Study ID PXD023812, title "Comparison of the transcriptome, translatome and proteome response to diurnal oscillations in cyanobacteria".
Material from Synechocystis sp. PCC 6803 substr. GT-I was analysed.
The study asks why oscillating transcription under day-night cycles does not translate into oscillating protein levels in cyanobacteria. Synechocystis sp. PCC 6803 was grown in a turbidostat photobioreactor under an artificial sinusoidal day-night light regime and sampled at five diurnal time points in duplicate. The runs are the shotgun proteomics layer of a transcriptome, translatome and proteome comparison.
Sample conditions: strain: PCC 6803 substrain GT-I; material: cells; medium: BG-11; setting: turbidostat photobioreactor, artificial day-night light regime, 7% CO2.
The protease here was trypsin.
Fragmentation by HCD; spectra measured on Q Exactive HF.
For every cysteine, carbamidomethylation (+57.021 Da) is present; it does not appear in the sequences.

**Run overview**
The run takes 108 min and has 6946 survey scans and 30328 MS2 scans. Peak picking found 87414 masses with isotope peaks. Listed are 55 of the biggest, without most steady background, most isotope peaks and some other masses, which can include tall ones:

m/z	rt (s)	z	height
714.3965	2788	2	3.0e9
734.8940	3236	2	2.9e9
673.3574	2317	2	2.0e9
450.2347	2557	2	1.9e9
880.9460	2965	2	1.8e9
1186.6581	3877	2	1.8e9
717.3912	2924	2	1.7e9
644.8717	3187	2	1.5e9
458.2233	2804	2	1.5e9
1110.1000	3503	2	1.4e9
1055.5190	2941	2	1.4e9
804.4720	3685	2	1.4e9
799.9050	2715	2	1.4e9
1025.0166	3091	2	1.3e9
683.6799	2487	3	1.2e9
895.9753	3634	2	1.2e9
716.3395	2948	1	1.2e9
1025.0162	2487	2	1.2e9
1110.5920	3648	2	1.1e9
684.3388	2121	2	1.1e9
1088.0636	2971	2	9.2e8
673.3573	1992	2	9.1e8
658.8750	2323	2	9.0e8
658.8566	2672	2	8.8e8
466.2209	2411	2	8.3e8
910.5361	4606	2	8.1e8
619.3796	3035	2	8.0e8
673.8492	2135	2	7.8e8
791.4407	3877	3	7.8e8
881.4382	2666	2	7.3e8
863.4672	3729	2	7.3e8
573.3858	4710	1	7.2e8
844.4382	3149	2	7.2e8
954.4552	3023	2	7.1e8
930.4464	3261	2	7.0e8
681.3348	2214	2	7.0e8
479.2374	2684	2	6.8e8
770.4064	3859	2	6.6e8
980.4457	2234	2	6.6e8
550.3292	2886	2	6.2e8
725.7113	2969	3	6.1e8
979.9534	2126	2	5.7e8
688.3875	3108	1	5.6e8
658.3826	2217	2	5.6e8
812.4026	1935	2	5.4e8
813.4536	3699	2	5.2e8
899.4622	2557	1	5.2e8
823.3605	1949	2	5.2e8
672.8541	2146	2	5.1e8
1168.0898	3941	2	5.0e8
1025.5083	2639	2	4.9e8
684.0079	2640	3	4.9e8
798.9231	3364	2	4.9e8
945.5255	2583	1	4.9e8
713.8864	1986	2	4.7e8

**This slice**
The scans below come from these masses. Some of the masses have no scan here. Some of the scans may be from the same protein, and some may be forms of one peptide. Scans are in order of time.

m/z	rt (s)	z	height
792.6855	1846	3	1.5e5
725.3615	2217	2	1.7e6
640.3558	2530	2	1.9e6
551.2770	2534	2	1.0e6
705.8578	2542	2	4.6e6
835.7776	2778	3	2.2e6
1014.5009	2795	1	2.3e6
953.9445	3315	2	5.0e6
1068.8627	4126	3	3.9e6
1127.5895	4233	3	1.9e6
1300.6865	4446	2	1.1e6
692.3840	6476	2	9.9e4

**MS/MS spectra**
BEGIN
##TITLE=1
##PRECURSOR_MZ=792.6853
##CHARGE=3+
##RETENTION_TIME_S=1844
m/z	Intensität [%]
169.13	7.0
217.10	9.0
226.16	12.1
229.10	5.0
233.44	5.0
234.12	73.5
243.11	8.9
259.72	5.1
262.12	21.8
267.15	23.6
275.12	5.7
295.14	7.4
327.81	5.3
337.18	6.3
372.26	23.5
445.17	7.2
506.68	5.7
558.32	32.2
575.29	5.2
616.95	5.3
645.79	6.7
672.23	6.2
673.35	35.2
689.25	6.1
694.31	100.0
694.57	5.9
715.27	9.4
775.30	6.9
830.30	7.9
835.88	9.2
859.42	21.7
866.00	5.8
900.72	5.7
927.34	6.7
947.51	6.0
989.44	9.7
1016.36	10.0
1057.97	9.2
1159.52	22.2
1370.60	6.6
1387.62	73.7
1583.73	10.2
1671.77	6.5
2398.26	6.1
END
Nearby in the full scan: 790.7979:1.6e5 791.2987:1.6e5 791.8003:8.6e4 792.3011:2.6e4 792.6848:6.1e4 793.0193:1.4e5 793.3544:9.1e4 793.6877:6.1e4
Peaks accounted for: 694.31 -> y13²⁺, 1387.62 -> y13, 234.12 -> a2, 673.35 -> y6, 558.32 -> y5, 372.26 -> y3, 1159.52 -> y11, 262.12 -> b2, 859.42 -> y8, 226.16 -> PK internal, 1583.73 -> y15, 989.44 -> b9, 1057.97 -> y20²⁺, 835.88 -> y16²⁺, 243.11 -> NQ internal, 445.17 -> SDNQ internal, 775.30 -> b7-H2O, 645.79 -> y12²⁺, 337.18 -> y6²⁺, 689.25 -> b6-NH3, 229.10 -> PM internal
Top candidate: NFSDNQSPVPMGNEADN(+0.98)GEPKK
How sure: highly likely
Alternatives: none found
From: DNA polymerase I (polA, Q55971)

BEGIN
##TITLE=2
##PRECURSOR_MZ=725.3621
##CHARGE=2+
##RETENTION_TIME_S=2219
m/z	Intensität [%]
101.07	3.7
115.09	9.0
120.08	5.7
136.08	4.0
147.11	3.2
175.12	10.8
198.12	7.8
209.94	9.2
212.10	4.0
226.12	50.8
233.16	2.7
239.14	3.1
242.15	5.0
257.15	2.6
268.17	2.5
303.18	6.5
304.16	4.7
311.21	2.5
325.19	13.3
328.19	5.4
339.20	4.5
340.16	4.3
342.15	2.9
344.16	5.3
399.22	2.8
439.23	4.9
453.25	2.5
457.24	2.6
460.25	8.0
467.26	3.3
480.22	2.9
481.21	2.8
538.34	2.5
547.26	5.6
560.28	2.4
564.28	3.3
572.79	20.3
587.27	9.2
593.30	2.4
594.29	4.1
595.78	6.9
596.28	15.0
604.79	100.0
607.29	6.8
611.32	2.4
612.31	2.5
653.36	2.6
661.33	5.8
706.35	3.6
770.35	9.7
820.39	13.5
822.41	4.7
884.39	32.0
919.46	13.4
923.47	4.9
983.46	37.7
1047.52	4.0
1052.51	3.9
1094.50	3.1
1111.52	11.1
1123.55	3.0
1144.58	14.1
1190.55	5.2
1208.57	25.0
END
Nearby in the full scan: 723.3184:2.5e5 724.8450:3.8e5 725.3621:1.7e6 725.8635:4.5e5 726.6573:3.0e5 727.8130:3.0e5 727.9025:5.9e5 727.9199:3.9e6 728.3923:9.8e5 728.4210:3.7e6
Peaks accounted for: 604.79 -> y10²⁺, 226.12 -> PQ internal, 983.46 -> y8, 884.39 -> y7, 1208.57 -> y10, 572.79 -> y10-CH4SO²⁺, 596.28 -> y10-NH3²⁺, 1144.58 -> y10-CH4SO, 820.39 -> y7-CH4SO, 919.46 -> y8-CH4SO, 325.19 -> PQV internal, 1111.52 -> y9, 175.12 -> y1, 770.35 -> y6, 460.25 -> y4, 198.12 -> PQ-CO internal, 595.78 -> y10-H2O²⁺, 607.29 -> y5, 661.33 -> y11²⁺, 547.26 -> y9-H2O²⁺, 1190.55 -> y10-H2O, 242.15 -> b3, 439.23 -> PQVN internal, 304.16 -> y2, 339.20 -> b4, 136.08 -> immonium Y, 1047.52 -> y9-CH4SO, 101.07 -> a2, 706.35 -> y6-CH4SO, 467.26 -> b5, 1094.50 -> y9-NH3, 268.17 -> GLP internal, 311.21 -> a4
Top candidate: AGLPQVNYM(+15.99)GVER
How sure: almost certain
Alternatives: none found
From: D-alanine--D-alanine ligase (ddl, P73632)

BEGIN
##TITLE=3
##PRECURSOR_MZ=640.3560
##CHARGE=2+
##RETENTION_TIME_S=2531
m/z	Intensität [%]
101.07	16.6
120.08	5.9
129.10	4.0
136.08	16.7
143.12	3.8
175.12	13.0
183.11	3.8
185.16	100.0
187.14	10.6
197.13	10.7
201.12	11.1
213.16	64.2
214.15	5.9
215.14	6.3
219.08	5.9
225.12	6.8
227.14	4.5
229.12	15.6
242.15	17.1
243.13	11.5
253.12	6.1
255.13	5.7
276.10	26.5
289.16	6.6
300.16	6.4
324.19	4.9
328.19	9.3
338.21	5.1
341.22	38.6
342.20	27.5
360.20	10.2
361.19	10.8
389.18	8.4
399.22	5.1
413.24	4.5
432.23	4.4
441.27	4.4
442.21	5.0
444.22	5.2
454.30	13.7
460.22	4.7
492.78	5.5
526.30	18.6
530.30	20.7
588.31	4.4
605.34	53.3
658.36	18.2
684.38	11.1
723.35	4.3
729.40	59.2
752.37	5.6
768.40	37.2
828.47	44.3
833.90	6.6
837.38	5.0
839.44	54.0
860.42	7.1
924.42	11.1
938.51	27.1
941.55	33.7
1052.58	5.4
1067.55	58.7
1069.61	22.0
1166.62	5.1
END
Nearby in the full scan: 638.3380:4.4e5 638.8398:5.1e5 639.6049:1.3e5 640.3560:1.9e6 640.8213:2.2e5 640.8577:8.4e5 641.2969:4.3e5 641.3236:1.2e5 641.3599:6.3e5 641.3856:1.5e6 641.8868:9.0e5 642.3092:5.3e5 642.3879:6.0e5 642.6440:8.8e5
Peaks accounted for: 185.16 -> a2, 213.16 -> b2, 1067.55 -> y9, 839.44 -> y7, 605.34 -> y5, 768.40 -> y6, 342.20 -> b3, 938.51 -> y8, 136.08 -> immonium Y, 229.12 -> VE internal, 175.12 -> y1, 201.12 -> VE-CO internal, 328.19 -> VEV internal, 300.16 -> EVA internal, 1166.62 -> y10, 399.22 -> VEVA internal, 324.19 -> b3-H2O, 441.27 -> b4, 588.31 -> y5-NH3
Top candidate: IVEVAYPYVAR
How sure: almost certain
Alternatives: none found
From: Uncharacterized protein slr1919 (slr1919, P73121)

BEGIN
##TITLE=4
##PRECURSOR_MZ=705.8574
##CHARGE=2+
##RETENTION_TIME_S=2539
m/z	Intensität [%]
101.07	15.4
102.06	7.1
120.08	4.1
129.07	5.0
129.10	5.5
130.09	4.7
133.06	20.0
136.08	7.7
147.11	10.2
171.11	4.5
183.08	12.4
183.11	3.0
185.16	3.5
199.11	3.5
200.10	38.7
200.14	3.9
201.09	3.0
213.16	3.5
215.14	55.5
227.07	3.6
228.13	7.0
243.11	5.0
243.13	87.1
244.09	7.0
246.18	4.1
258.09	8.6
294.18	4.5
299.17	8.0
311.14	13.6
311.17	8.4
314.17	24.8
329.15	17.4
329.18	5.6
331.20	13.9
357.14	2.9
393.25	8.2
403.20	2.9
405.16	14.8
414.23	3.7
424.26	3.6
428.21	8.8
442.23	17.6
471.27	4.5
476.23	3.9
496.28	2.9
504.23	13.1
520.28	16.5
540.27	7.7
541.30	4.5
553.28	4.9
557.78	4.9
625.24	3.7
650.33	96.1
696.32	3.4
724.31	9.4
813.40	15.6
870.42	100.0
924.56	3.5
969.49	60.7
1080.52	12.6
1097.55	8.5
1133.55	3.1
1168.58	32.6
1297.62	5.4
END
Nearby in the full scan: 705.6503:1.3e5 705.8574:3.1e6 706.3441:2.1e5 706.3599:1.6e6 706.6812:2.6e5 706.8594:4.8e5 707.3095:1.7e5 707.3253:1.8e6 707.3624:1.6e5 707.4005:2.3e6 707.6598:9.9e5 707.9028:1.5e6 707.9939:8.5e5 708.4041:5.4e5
Peaks accounted for: 870.42 -> y7, 650.33 -> y5, 243.13 -> b2, 969.49 -> y8, 215.14 -> a2, 200.10 -> AQ internal, 1168.58 -> y10, 314.17 -> b3, 442.23 -> b4, 329.15 -> EAQ internal, 813.40 -> y6, 101.07 -> immonium Q, 405.16 -> PCF internal, 311.14 -> EAQ-H2O internal, 504.23 -> PCFV internal, 1080.52 -> y9-NH3, 183.08 -> EA-H2O internal, 147.11 -> y1, 428.21 -> EAQV internal, 258.09 -> PC internal, 1097.55 -> y9, 393.25 -> y3, 299.17 -> AQV internal, 136.08 -> immonium Y, 102.06 -> immonium E, 228.13 -> QV internal, 129.10 -> y1-H2O, 1297.62 -> y11, 553.28 -> y4, 130.09 -> y1-NH3, 541.30 -> b5, 120.08 -> immonium F, 246.18 -> y2, 200.14 -> QV-CO internal, 414.23 -> a4, 201.09 -> EA internal
Top candidate: IEAQVGYPCFVK
How sure: almost certain
Alternatives: none found
From: D-alanine--D-alanine ligase (ddl, P73632)

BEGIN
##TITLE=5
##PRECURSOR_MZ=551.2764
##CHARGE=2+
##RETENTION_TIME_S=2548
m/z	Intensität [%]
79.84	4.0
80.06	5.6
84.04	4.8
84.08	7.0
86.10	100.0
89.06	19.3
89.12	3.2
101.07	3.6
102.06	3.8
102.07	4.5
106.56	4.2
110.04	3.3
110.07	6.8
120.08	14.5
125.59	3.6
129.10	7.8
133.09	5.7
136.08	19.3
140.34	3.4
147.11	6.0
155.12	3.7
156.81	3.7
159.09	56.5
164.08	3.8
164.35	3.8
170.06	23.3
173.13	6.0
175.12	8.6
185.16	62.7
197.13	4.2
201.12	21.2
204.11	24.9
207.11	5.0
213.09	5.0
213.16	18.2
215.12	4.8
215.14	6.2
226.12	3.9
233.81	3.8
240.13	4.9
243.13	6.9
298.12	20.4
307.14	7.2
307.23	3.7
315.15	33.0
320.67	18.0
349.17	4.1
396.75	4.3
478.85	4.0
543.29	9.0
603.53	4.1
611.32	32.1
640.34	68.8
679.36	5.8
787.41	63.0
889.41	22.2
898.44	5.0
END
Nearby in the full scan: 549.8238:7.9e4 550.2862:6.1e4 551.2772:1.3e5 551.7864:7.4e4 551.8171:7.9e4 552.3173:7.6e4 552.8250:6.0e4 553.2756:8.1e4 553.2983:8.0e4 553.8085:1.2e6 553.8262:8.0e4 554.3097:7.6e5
Peaks accounted for: 640.34 -> y6, 787.41 -> y7, 159.09 -> immonium W, 315.15 -> b2, 298.12 -> b2-NH3, 320.67 -> y6²⁺, 120.08 -> immonium F, 543.29 -> y5, 175.12 -> y1, 898.44 -> y8-NH3, 84.04 -> immonium E-H2O, 102.06 -> immonium E, 101.07 -> immonium Q
Top candidate: WQFPPEAAR
How sure: highly likely
Alternatives: none found
From: D-alanine--D-alanine ligase (ddl, P73632)

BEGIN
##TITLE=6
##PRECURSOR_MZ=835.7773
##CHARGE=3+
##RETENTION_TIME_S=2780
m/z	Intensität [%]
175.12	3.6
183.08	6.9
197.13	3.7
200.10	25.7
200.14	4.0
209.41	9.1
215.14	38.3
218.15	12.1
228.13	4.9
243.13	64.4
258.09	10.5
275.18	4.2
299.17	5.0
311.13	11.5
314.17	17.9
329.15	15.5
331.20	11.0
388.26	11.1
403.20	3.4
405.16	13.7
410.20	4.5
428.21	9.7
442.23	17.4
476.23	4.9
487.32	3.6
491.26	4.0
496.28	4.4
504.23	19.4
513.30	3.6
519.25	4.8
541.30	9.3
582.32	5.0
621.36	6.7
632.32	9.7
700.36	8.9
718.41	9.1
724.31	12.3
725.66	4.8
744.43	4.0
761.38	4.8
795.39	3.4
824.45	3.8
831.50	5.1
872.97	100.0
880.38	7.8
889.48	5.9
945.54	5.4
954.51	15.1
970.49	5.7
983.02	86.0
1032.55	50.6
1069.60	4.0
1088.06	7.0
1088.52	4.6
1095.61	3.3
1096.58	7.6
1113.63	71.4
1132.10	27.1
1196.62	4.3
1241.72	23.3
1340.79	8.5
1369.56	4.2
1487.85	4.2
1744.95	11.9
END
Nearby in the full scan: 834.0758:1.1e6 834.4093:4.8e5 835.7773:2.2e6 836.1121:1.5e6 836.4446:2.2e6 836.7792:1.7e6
Relative to scan 4, this peptide measures about 1094.61 Da heavier. Shared peaks include that scan's b2, b3, b4 and b5. Moved by the same mass: scan 4's y1 to 1241.72 (y13 here), y2 to 1340.79 (y14 here), y3 to 1487.85 (y15 here), y5 to 1744.95 (y17 here).
Peaks accounted for: 872.97 -> y17²⁺, 983.02 -> y19²⁺, 1113.63 -> y12, 243.13 -> b2, 1032.55 -> y20²⁺, 215.14 -> a2, 1132.10 -> y22²⁺, 200.10 -> AQ internal, 1241.72 -> y13, 504.23 -> PCFV internal, 314.17 -> b3, 442.23 -> b4, 329.15 -> EAQ internal, 954.51 -> y18²⁺, 405.16 -> PCF internal, 218.15 -> y2, 1744.95 -> y17, 311.13 -> EAQ-H2O internal, 388.26 -> y4, 331.20 -> y7²⁺, 258.09 -> PC internal, 428.21 -> EAQV internal, 632.32 -> PCFVK internal, 541.30 -> b5, 718.41 -> y8, 1340.79 -> y14, 1096.58 -> y21²⁺, 621.36 -> y13²⁺, 945.54 -> y10, 831.50 -> y9, 299.17 -> AQV internal, 228.13 -> QV internal, 761.38 -> b7, 1196.62 -> y23²⁺, 1487.85 -> y15, 200.14 -> y2-H2O, 744.43 -> y15²⁺, 824.45 -> y16²⁺, 513.30 -> a5, 487.32 -> y5, 1095.61 -> y12-H2O
Top candidate: IEAQVGYPCFVKPANLGSSVGIAK
How sure: almost certain
Alternatives: none found
From: D-alanine--D-alanine ligase (ddl, P73632)

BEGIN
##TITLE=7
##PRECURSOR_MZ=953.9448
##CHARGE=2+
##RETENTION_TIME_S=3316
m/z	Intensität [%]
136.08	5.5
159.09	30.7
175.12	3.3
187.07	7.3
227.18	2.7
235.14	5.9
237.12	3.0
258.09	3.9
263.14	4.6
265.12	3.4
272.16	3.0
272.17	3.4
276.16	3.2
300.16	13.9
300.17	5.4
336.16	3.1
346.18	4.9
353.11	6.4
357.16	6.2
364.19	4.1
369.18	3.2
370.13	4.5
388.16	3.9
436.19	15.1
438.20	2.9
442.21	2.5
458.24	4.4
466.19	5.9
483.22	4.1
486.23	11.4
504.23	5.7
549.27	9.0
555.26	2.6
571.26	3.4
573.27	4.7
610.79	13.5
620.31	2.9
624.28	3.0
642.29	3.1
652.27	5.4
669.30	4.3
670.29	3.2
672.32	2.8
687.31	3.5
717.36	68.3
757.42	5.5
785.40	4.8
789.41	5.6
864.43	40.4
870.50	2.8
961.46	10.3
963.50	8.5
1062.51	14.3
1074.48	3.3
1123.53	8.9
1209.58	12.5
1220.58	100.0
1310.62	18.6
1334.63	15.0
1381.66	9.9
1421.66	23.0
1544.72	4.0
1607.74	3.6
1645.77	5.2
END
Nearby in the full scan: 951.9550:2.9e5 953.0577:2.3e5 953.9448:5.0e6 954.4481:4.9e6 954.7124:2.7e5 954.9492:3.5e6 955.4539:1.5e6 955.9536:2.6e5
Peaks accounted for: 1220.58 -> y10, 717.36 -> y6, 864.43 -> y7, 159.09 -> immonium W, 1421.66 -> y12, 436.19 -> y3, 1334.63 -> y11, 300.16 -> b3, 610.79 -> y10²⁺, 486.23 -> b4, 549.27 -> y4, 1123.53 -> y9, 963.50 -> y8, 187.07 -> b2, 357.16 -> PCV internal, 504.23 -> PCVF internal, 300.17 -> IW internal, 573.27 -> b5, 458.24 -> a4, 669.30 -> b6-H2O, 388.16 -> WSN internal, 258.09 -> PC internal, 1607.74 -> y13, 687.31 -> b6, 571.26 -> PALCE internal, 272.17 -> IW-CO internal, 276.16 -> y2, 670.29 -> b6-NH3, 272.16 -> a3, 620.31 -> y5, 672.32 -> PCVFPA internal, 555.26 -> b5-H2O, 442.21 -> PALC internal
Top candidate: GEIWSNPCVFPALCEK
How sure: almost certain
Alternatives: none found
From: D-alanine--D-alanine ligase (ddl, P73632)
Likely also present: YVTYATFTGDASVLEDR (2+), giving 175.12 -> y1, 263.14 -> b2, 364.19 -> b3, 789.41 -> y7, 961.46 -> y9, 1062.51 -> y10, 1209.58 -> y11, 1310.62 -> y12, 1381.66 -> y13, 1544.72 -> y14, 1645.77 -> y15

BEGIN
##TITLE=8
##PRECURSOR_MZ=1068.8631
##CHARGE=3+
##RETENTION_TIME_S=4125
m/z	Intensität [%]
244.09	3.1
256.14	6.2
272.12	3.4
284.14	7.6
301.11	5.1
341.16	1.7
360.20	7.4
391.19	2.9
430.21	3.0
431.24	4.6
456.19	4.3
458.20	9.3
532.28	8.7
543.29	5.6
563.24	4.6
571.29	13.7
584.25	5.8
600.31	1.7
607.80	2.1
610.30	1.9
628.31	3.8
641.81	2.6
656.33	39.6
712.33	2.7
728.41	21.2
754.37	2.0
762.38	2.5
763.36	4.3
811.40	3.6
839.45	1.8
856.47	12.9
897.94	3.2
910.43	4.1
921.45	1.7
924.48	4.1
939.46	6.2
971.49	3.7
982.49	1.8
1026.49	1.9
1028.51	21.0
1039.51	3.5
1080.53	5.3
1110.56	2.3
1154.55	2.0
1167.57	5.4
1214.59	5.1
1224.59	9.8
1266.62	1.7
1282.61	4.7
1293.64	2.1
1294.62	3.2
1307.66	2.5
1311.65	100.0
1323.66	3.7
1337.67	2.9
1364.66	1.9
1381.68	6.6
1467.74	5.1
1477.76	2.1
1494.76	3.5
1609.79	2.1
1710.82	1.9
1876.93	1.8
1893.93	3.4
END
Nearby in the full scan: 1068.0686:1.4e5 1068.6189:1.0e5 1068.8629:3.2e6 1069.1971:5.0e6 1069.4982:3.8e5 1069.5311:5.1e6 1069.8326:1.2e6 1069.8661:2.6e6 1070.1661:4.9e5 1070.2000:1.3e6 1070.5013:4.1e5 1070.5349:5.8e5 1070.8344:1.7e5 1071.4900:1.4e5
Peaks accounted for: 1311.65 -> y12, 656.33 -> y12²⁺, 728.41 -> y7, 1028.51 -> y10, 571.29 -> b5, 856.47 -> y8, 458.20 -> b4, 532.28 -> y5, 284.14 -> PW internal, 360.20 -> y3, 1381.68 -> b13, 939.46 -> b9, 256.14 -> PW-CO internal, 584.25 -> PWGDQ internal, 543.29 -> a5, 301.11 -> DQG internal, 1214.59 -> y11, 1467.74 -> y14, 1282.61 -> b12, 431.24 -> y4, 456.19 -> PWGD internal, 628.31 -> b6, 971.49 -> y9, 1494.76 -> b14, 1893.93 -> b18, 272.12 -> b3, 1294.62 -> y12-NH3, 244.09 -> DQ internal, 430.21 -> a4, 1293.64 -> y12-H2O, 1609.79 -> b15, 607.80 -> y11²⁺, 1154.55 -> b11, 610.30 -> b6-H2O, 1026.49 -> b10, 1710.82 -> y16, 1364.66 -> b13-NH3, 1876.93 -> b18-NH3, 600.31 -> a6, 341.16 -> PWG internal, 921.45 -> b9-H2O
Top candidate: N(+0.98)GVWLGPDVSQQVLDQGVPWGDQPVTAGQR
How sure: almost certain
Alternatives: none found
From: D-alanine--D-alanine ligase (ddl, P73632)

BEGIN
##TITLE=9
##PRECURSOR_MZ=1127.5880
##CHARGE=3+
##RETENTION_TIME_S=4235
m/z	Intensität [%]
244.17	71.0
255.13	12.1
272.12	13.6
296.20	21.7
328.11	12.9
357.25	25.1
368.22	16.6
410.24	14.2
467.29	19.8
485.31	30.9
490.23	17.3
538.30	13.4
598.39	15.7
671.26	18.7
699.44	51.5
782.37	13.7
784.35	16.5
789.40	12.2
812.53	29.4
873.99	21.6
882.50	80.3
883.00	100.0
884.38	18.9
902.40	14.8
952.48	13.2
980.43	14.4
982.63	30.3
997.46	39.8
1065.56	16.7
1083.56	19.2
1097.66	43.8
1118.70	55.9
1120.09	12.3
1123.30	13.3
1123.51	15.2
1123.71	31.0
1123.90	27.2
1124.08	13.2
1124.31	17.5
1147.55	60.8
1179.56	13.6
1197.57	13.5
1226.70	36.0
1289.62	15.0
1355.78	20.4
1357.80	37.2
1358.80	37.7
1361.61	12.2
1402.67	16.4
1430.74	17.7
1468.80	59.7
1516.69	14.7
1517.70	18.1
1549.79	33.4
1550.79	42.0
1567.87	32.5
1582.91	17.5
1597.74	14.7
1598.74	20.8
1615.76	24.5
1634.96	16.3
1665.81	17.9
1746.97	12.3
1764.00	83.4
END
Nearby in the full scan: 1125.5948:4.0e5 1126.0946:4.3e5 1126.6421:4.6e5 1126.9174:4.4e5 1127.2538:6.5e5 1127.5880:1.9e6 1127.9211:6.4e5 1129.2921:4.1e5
Peaks accounted for: 883.00 -> y16²⁺+i, 1764.00 -> y16, 882.50 -> y16²⁺, 244.17 -> y2, 1468.80 -> y13, 699.44 -> y6, 1097.66 -> y10, 997.46 -> b9, 1226.70 -> y11, 1567.87 -> y14, 485.31 -> y4, 982.63 -> y9, 812.53 -> y7, 357.25 -> y3, 1615.76 -> b15, 296.20 -> VPV internal, 873.99 -> y16-NH3²⁺, 1598.74 -> b15-NH3, 884.38 -> b8, 671.26 -> PDDSQQ internal, 1517.70 -> b14+i, 598.39 -> y5, 1516.69 -> b14, 1597.74 -> b15-H2O, 980.43 -> b9-NH3, 410.24 -> PVVN internal, 272.12 -> DGV internal, 1179.56 -> b11-H2O, 1197.57 -> b11, 538.30 -> PVVNQ internal, 328.11 -> PDD internal, 1746.97 -> y16-NH3
Top candidate: VNPDDSQQLSLFDGVPVVNQEDGLITIQLPK selected as M+2
How sure: almost certain
Alternatives: none found
From: DNA polymerase I (polA, Q55971)

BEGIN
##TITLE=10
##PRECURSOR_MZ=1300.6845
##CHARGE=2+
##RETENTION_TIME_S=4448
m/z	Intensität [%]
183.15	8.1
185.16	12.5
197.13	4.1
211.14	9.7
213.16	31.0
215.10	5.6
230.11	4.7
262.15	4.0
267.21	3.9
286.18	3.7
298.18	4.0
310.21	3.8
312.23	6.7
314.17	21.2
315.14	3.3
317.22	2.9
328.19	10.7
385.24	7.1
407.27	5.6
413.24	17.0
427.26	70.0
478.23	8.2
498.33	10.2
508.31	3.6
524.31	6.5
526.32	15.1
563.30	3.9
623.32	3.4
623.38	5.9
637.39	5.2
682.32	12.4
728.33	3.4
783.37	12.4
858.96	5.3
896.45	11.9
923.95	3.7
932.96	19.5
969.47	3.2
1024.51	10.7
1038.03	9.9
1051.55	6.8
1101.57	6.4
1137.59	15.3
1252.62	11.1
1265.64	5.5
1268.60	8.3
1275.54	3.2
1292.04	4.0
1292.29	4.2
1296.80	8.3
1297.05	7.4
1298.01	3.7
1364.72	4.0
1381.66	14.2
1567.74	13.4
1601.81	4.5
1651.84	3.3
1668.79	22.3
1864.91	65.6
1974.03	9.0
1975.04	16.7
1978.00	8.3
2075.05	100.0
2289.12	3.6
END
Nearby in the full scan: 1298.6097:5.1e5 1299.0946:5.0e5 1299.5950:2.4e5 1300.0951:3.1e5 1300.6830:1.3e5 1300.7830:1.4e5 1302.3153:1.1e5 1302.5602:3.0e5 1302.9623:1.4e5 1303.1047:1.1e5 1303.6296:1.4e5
Peaks accounted for: 2075.05 -> y18, 427.26 -> b4, 1864.91 -> y16, 213.16 -> b2, 1668.79 -> y14, 314.17 -> VVD internal, 932.96 -> y16²⁺, 413.24 -> VVDV internal, 1137.59 -> y10, 526.32 -> b5, 1381.66 -> y12, 1567.74 -> y13, 185.16 -> a2, 783.37 -> y7, 682.32 -> y6, 896.45 -> y8, 1252.62 -> y11, 1024.51 -> y9, 498.33 -> a5, 1038.03 -> y18²⁺, 211.14 -> PL internal, 1978.00 -> y17, 478.23 -> y4, 183.15 -> PL-CO internal, 312.23 -> b3, 623.38 -> b6, 407.27 -> VPLP internal, 215.10 -> VD internal, 197.13 -> VP internal, 298.18 -> PVT internal, 310.21 -> VPL internal, 923.95 -> y16-H2O²⁺, 2289.12 -> y20, 508.31 -> b5-H2O, 728.33 -> PVTWED internal
Top candidate: IVVDVPLPVTWEDLQLTGFSTDR
How sure: almost certain
Alternatives: none found
From: DNA polymerase I (polA, Q55971)

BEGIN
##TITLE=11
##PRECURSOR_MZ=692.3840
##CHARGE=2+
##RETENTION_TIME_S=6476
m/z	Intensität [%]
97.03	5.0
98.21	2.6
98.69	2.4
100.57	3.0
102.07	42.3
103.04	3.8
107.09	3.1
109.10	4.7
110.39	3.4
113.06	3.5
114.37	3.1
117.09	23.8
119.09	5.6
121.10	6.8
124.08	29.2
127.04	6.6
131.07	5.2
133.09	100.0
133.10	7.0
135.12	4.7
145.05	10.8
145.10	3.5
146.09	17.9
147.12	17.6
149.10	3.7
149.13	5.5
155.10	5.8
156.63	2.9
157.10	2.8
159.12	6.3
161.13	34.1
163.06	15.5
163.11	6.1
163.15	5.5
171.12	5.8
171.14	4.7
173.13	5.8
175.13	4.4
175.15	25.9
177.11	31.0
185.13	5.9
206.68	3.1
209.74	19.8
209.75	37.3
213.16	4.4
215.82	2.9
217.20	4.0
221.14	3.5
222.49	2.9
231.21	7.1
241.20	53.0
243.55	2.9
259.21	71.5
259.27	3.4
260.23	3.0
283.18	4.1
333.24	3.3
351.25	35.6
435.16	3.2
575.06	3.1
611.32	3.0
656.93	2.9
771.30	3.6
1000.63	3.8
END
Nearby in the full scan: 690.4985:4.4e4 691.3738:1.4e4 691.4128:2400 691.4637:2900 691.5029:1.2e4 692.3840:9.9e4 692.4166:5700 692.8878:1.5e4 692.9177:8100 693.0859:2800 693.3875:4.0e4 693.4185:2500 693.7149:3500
Peaks accounted for: none made
Top candidate: no peptide assigned

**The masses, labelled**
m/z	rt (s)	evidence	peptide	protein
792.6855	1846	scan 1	NFSDNQSPVPMGNEADN(+0.98)GEPKK	polA
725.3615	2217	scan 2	AGLPQVNYM(+15.99)GVER	ddl
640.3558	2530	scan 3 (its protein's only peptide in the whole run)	IVEVAYPYVAR	slr1919 (rests on one peptide)
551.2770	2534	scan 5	WQFPPEAAR	ddl
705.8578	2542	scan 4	IEAQVGYPCFVK	ddl
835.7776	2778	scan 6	IEAQVGYPCFVKPANLGSSVGIAK	ddl
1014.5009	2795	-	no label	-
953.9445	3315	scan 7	GEIWSNPCVFPALCEK	ddl
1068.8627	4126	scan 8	N(+0.98)GVWLGPDVSQQVLDQGVPWGDQPVTAGQR	ddl
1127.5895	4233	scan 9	VNPDDSQQLSLFDGVPVVNQEDGLITIQLPK selected as M+2	polA
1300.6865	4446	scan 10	IVVDVPLPVTWEDLQLTGFSTDR	polA
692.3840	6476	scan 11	no label	-

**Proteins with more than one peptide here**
- Scans 1, 9 and 10: 3 peptides of DNA polymerase I (polA, Q55971). These scans cover residues 261-283, 306-327 and 338-368 of its 986 residues.
- Scans 2, 4, 5, 6, 7 and 8: 6 peptides of D-alanine--D-alanine ligase (ddl, P73632). These scans cover residues 47-85 and 138-190 of its 354 residues.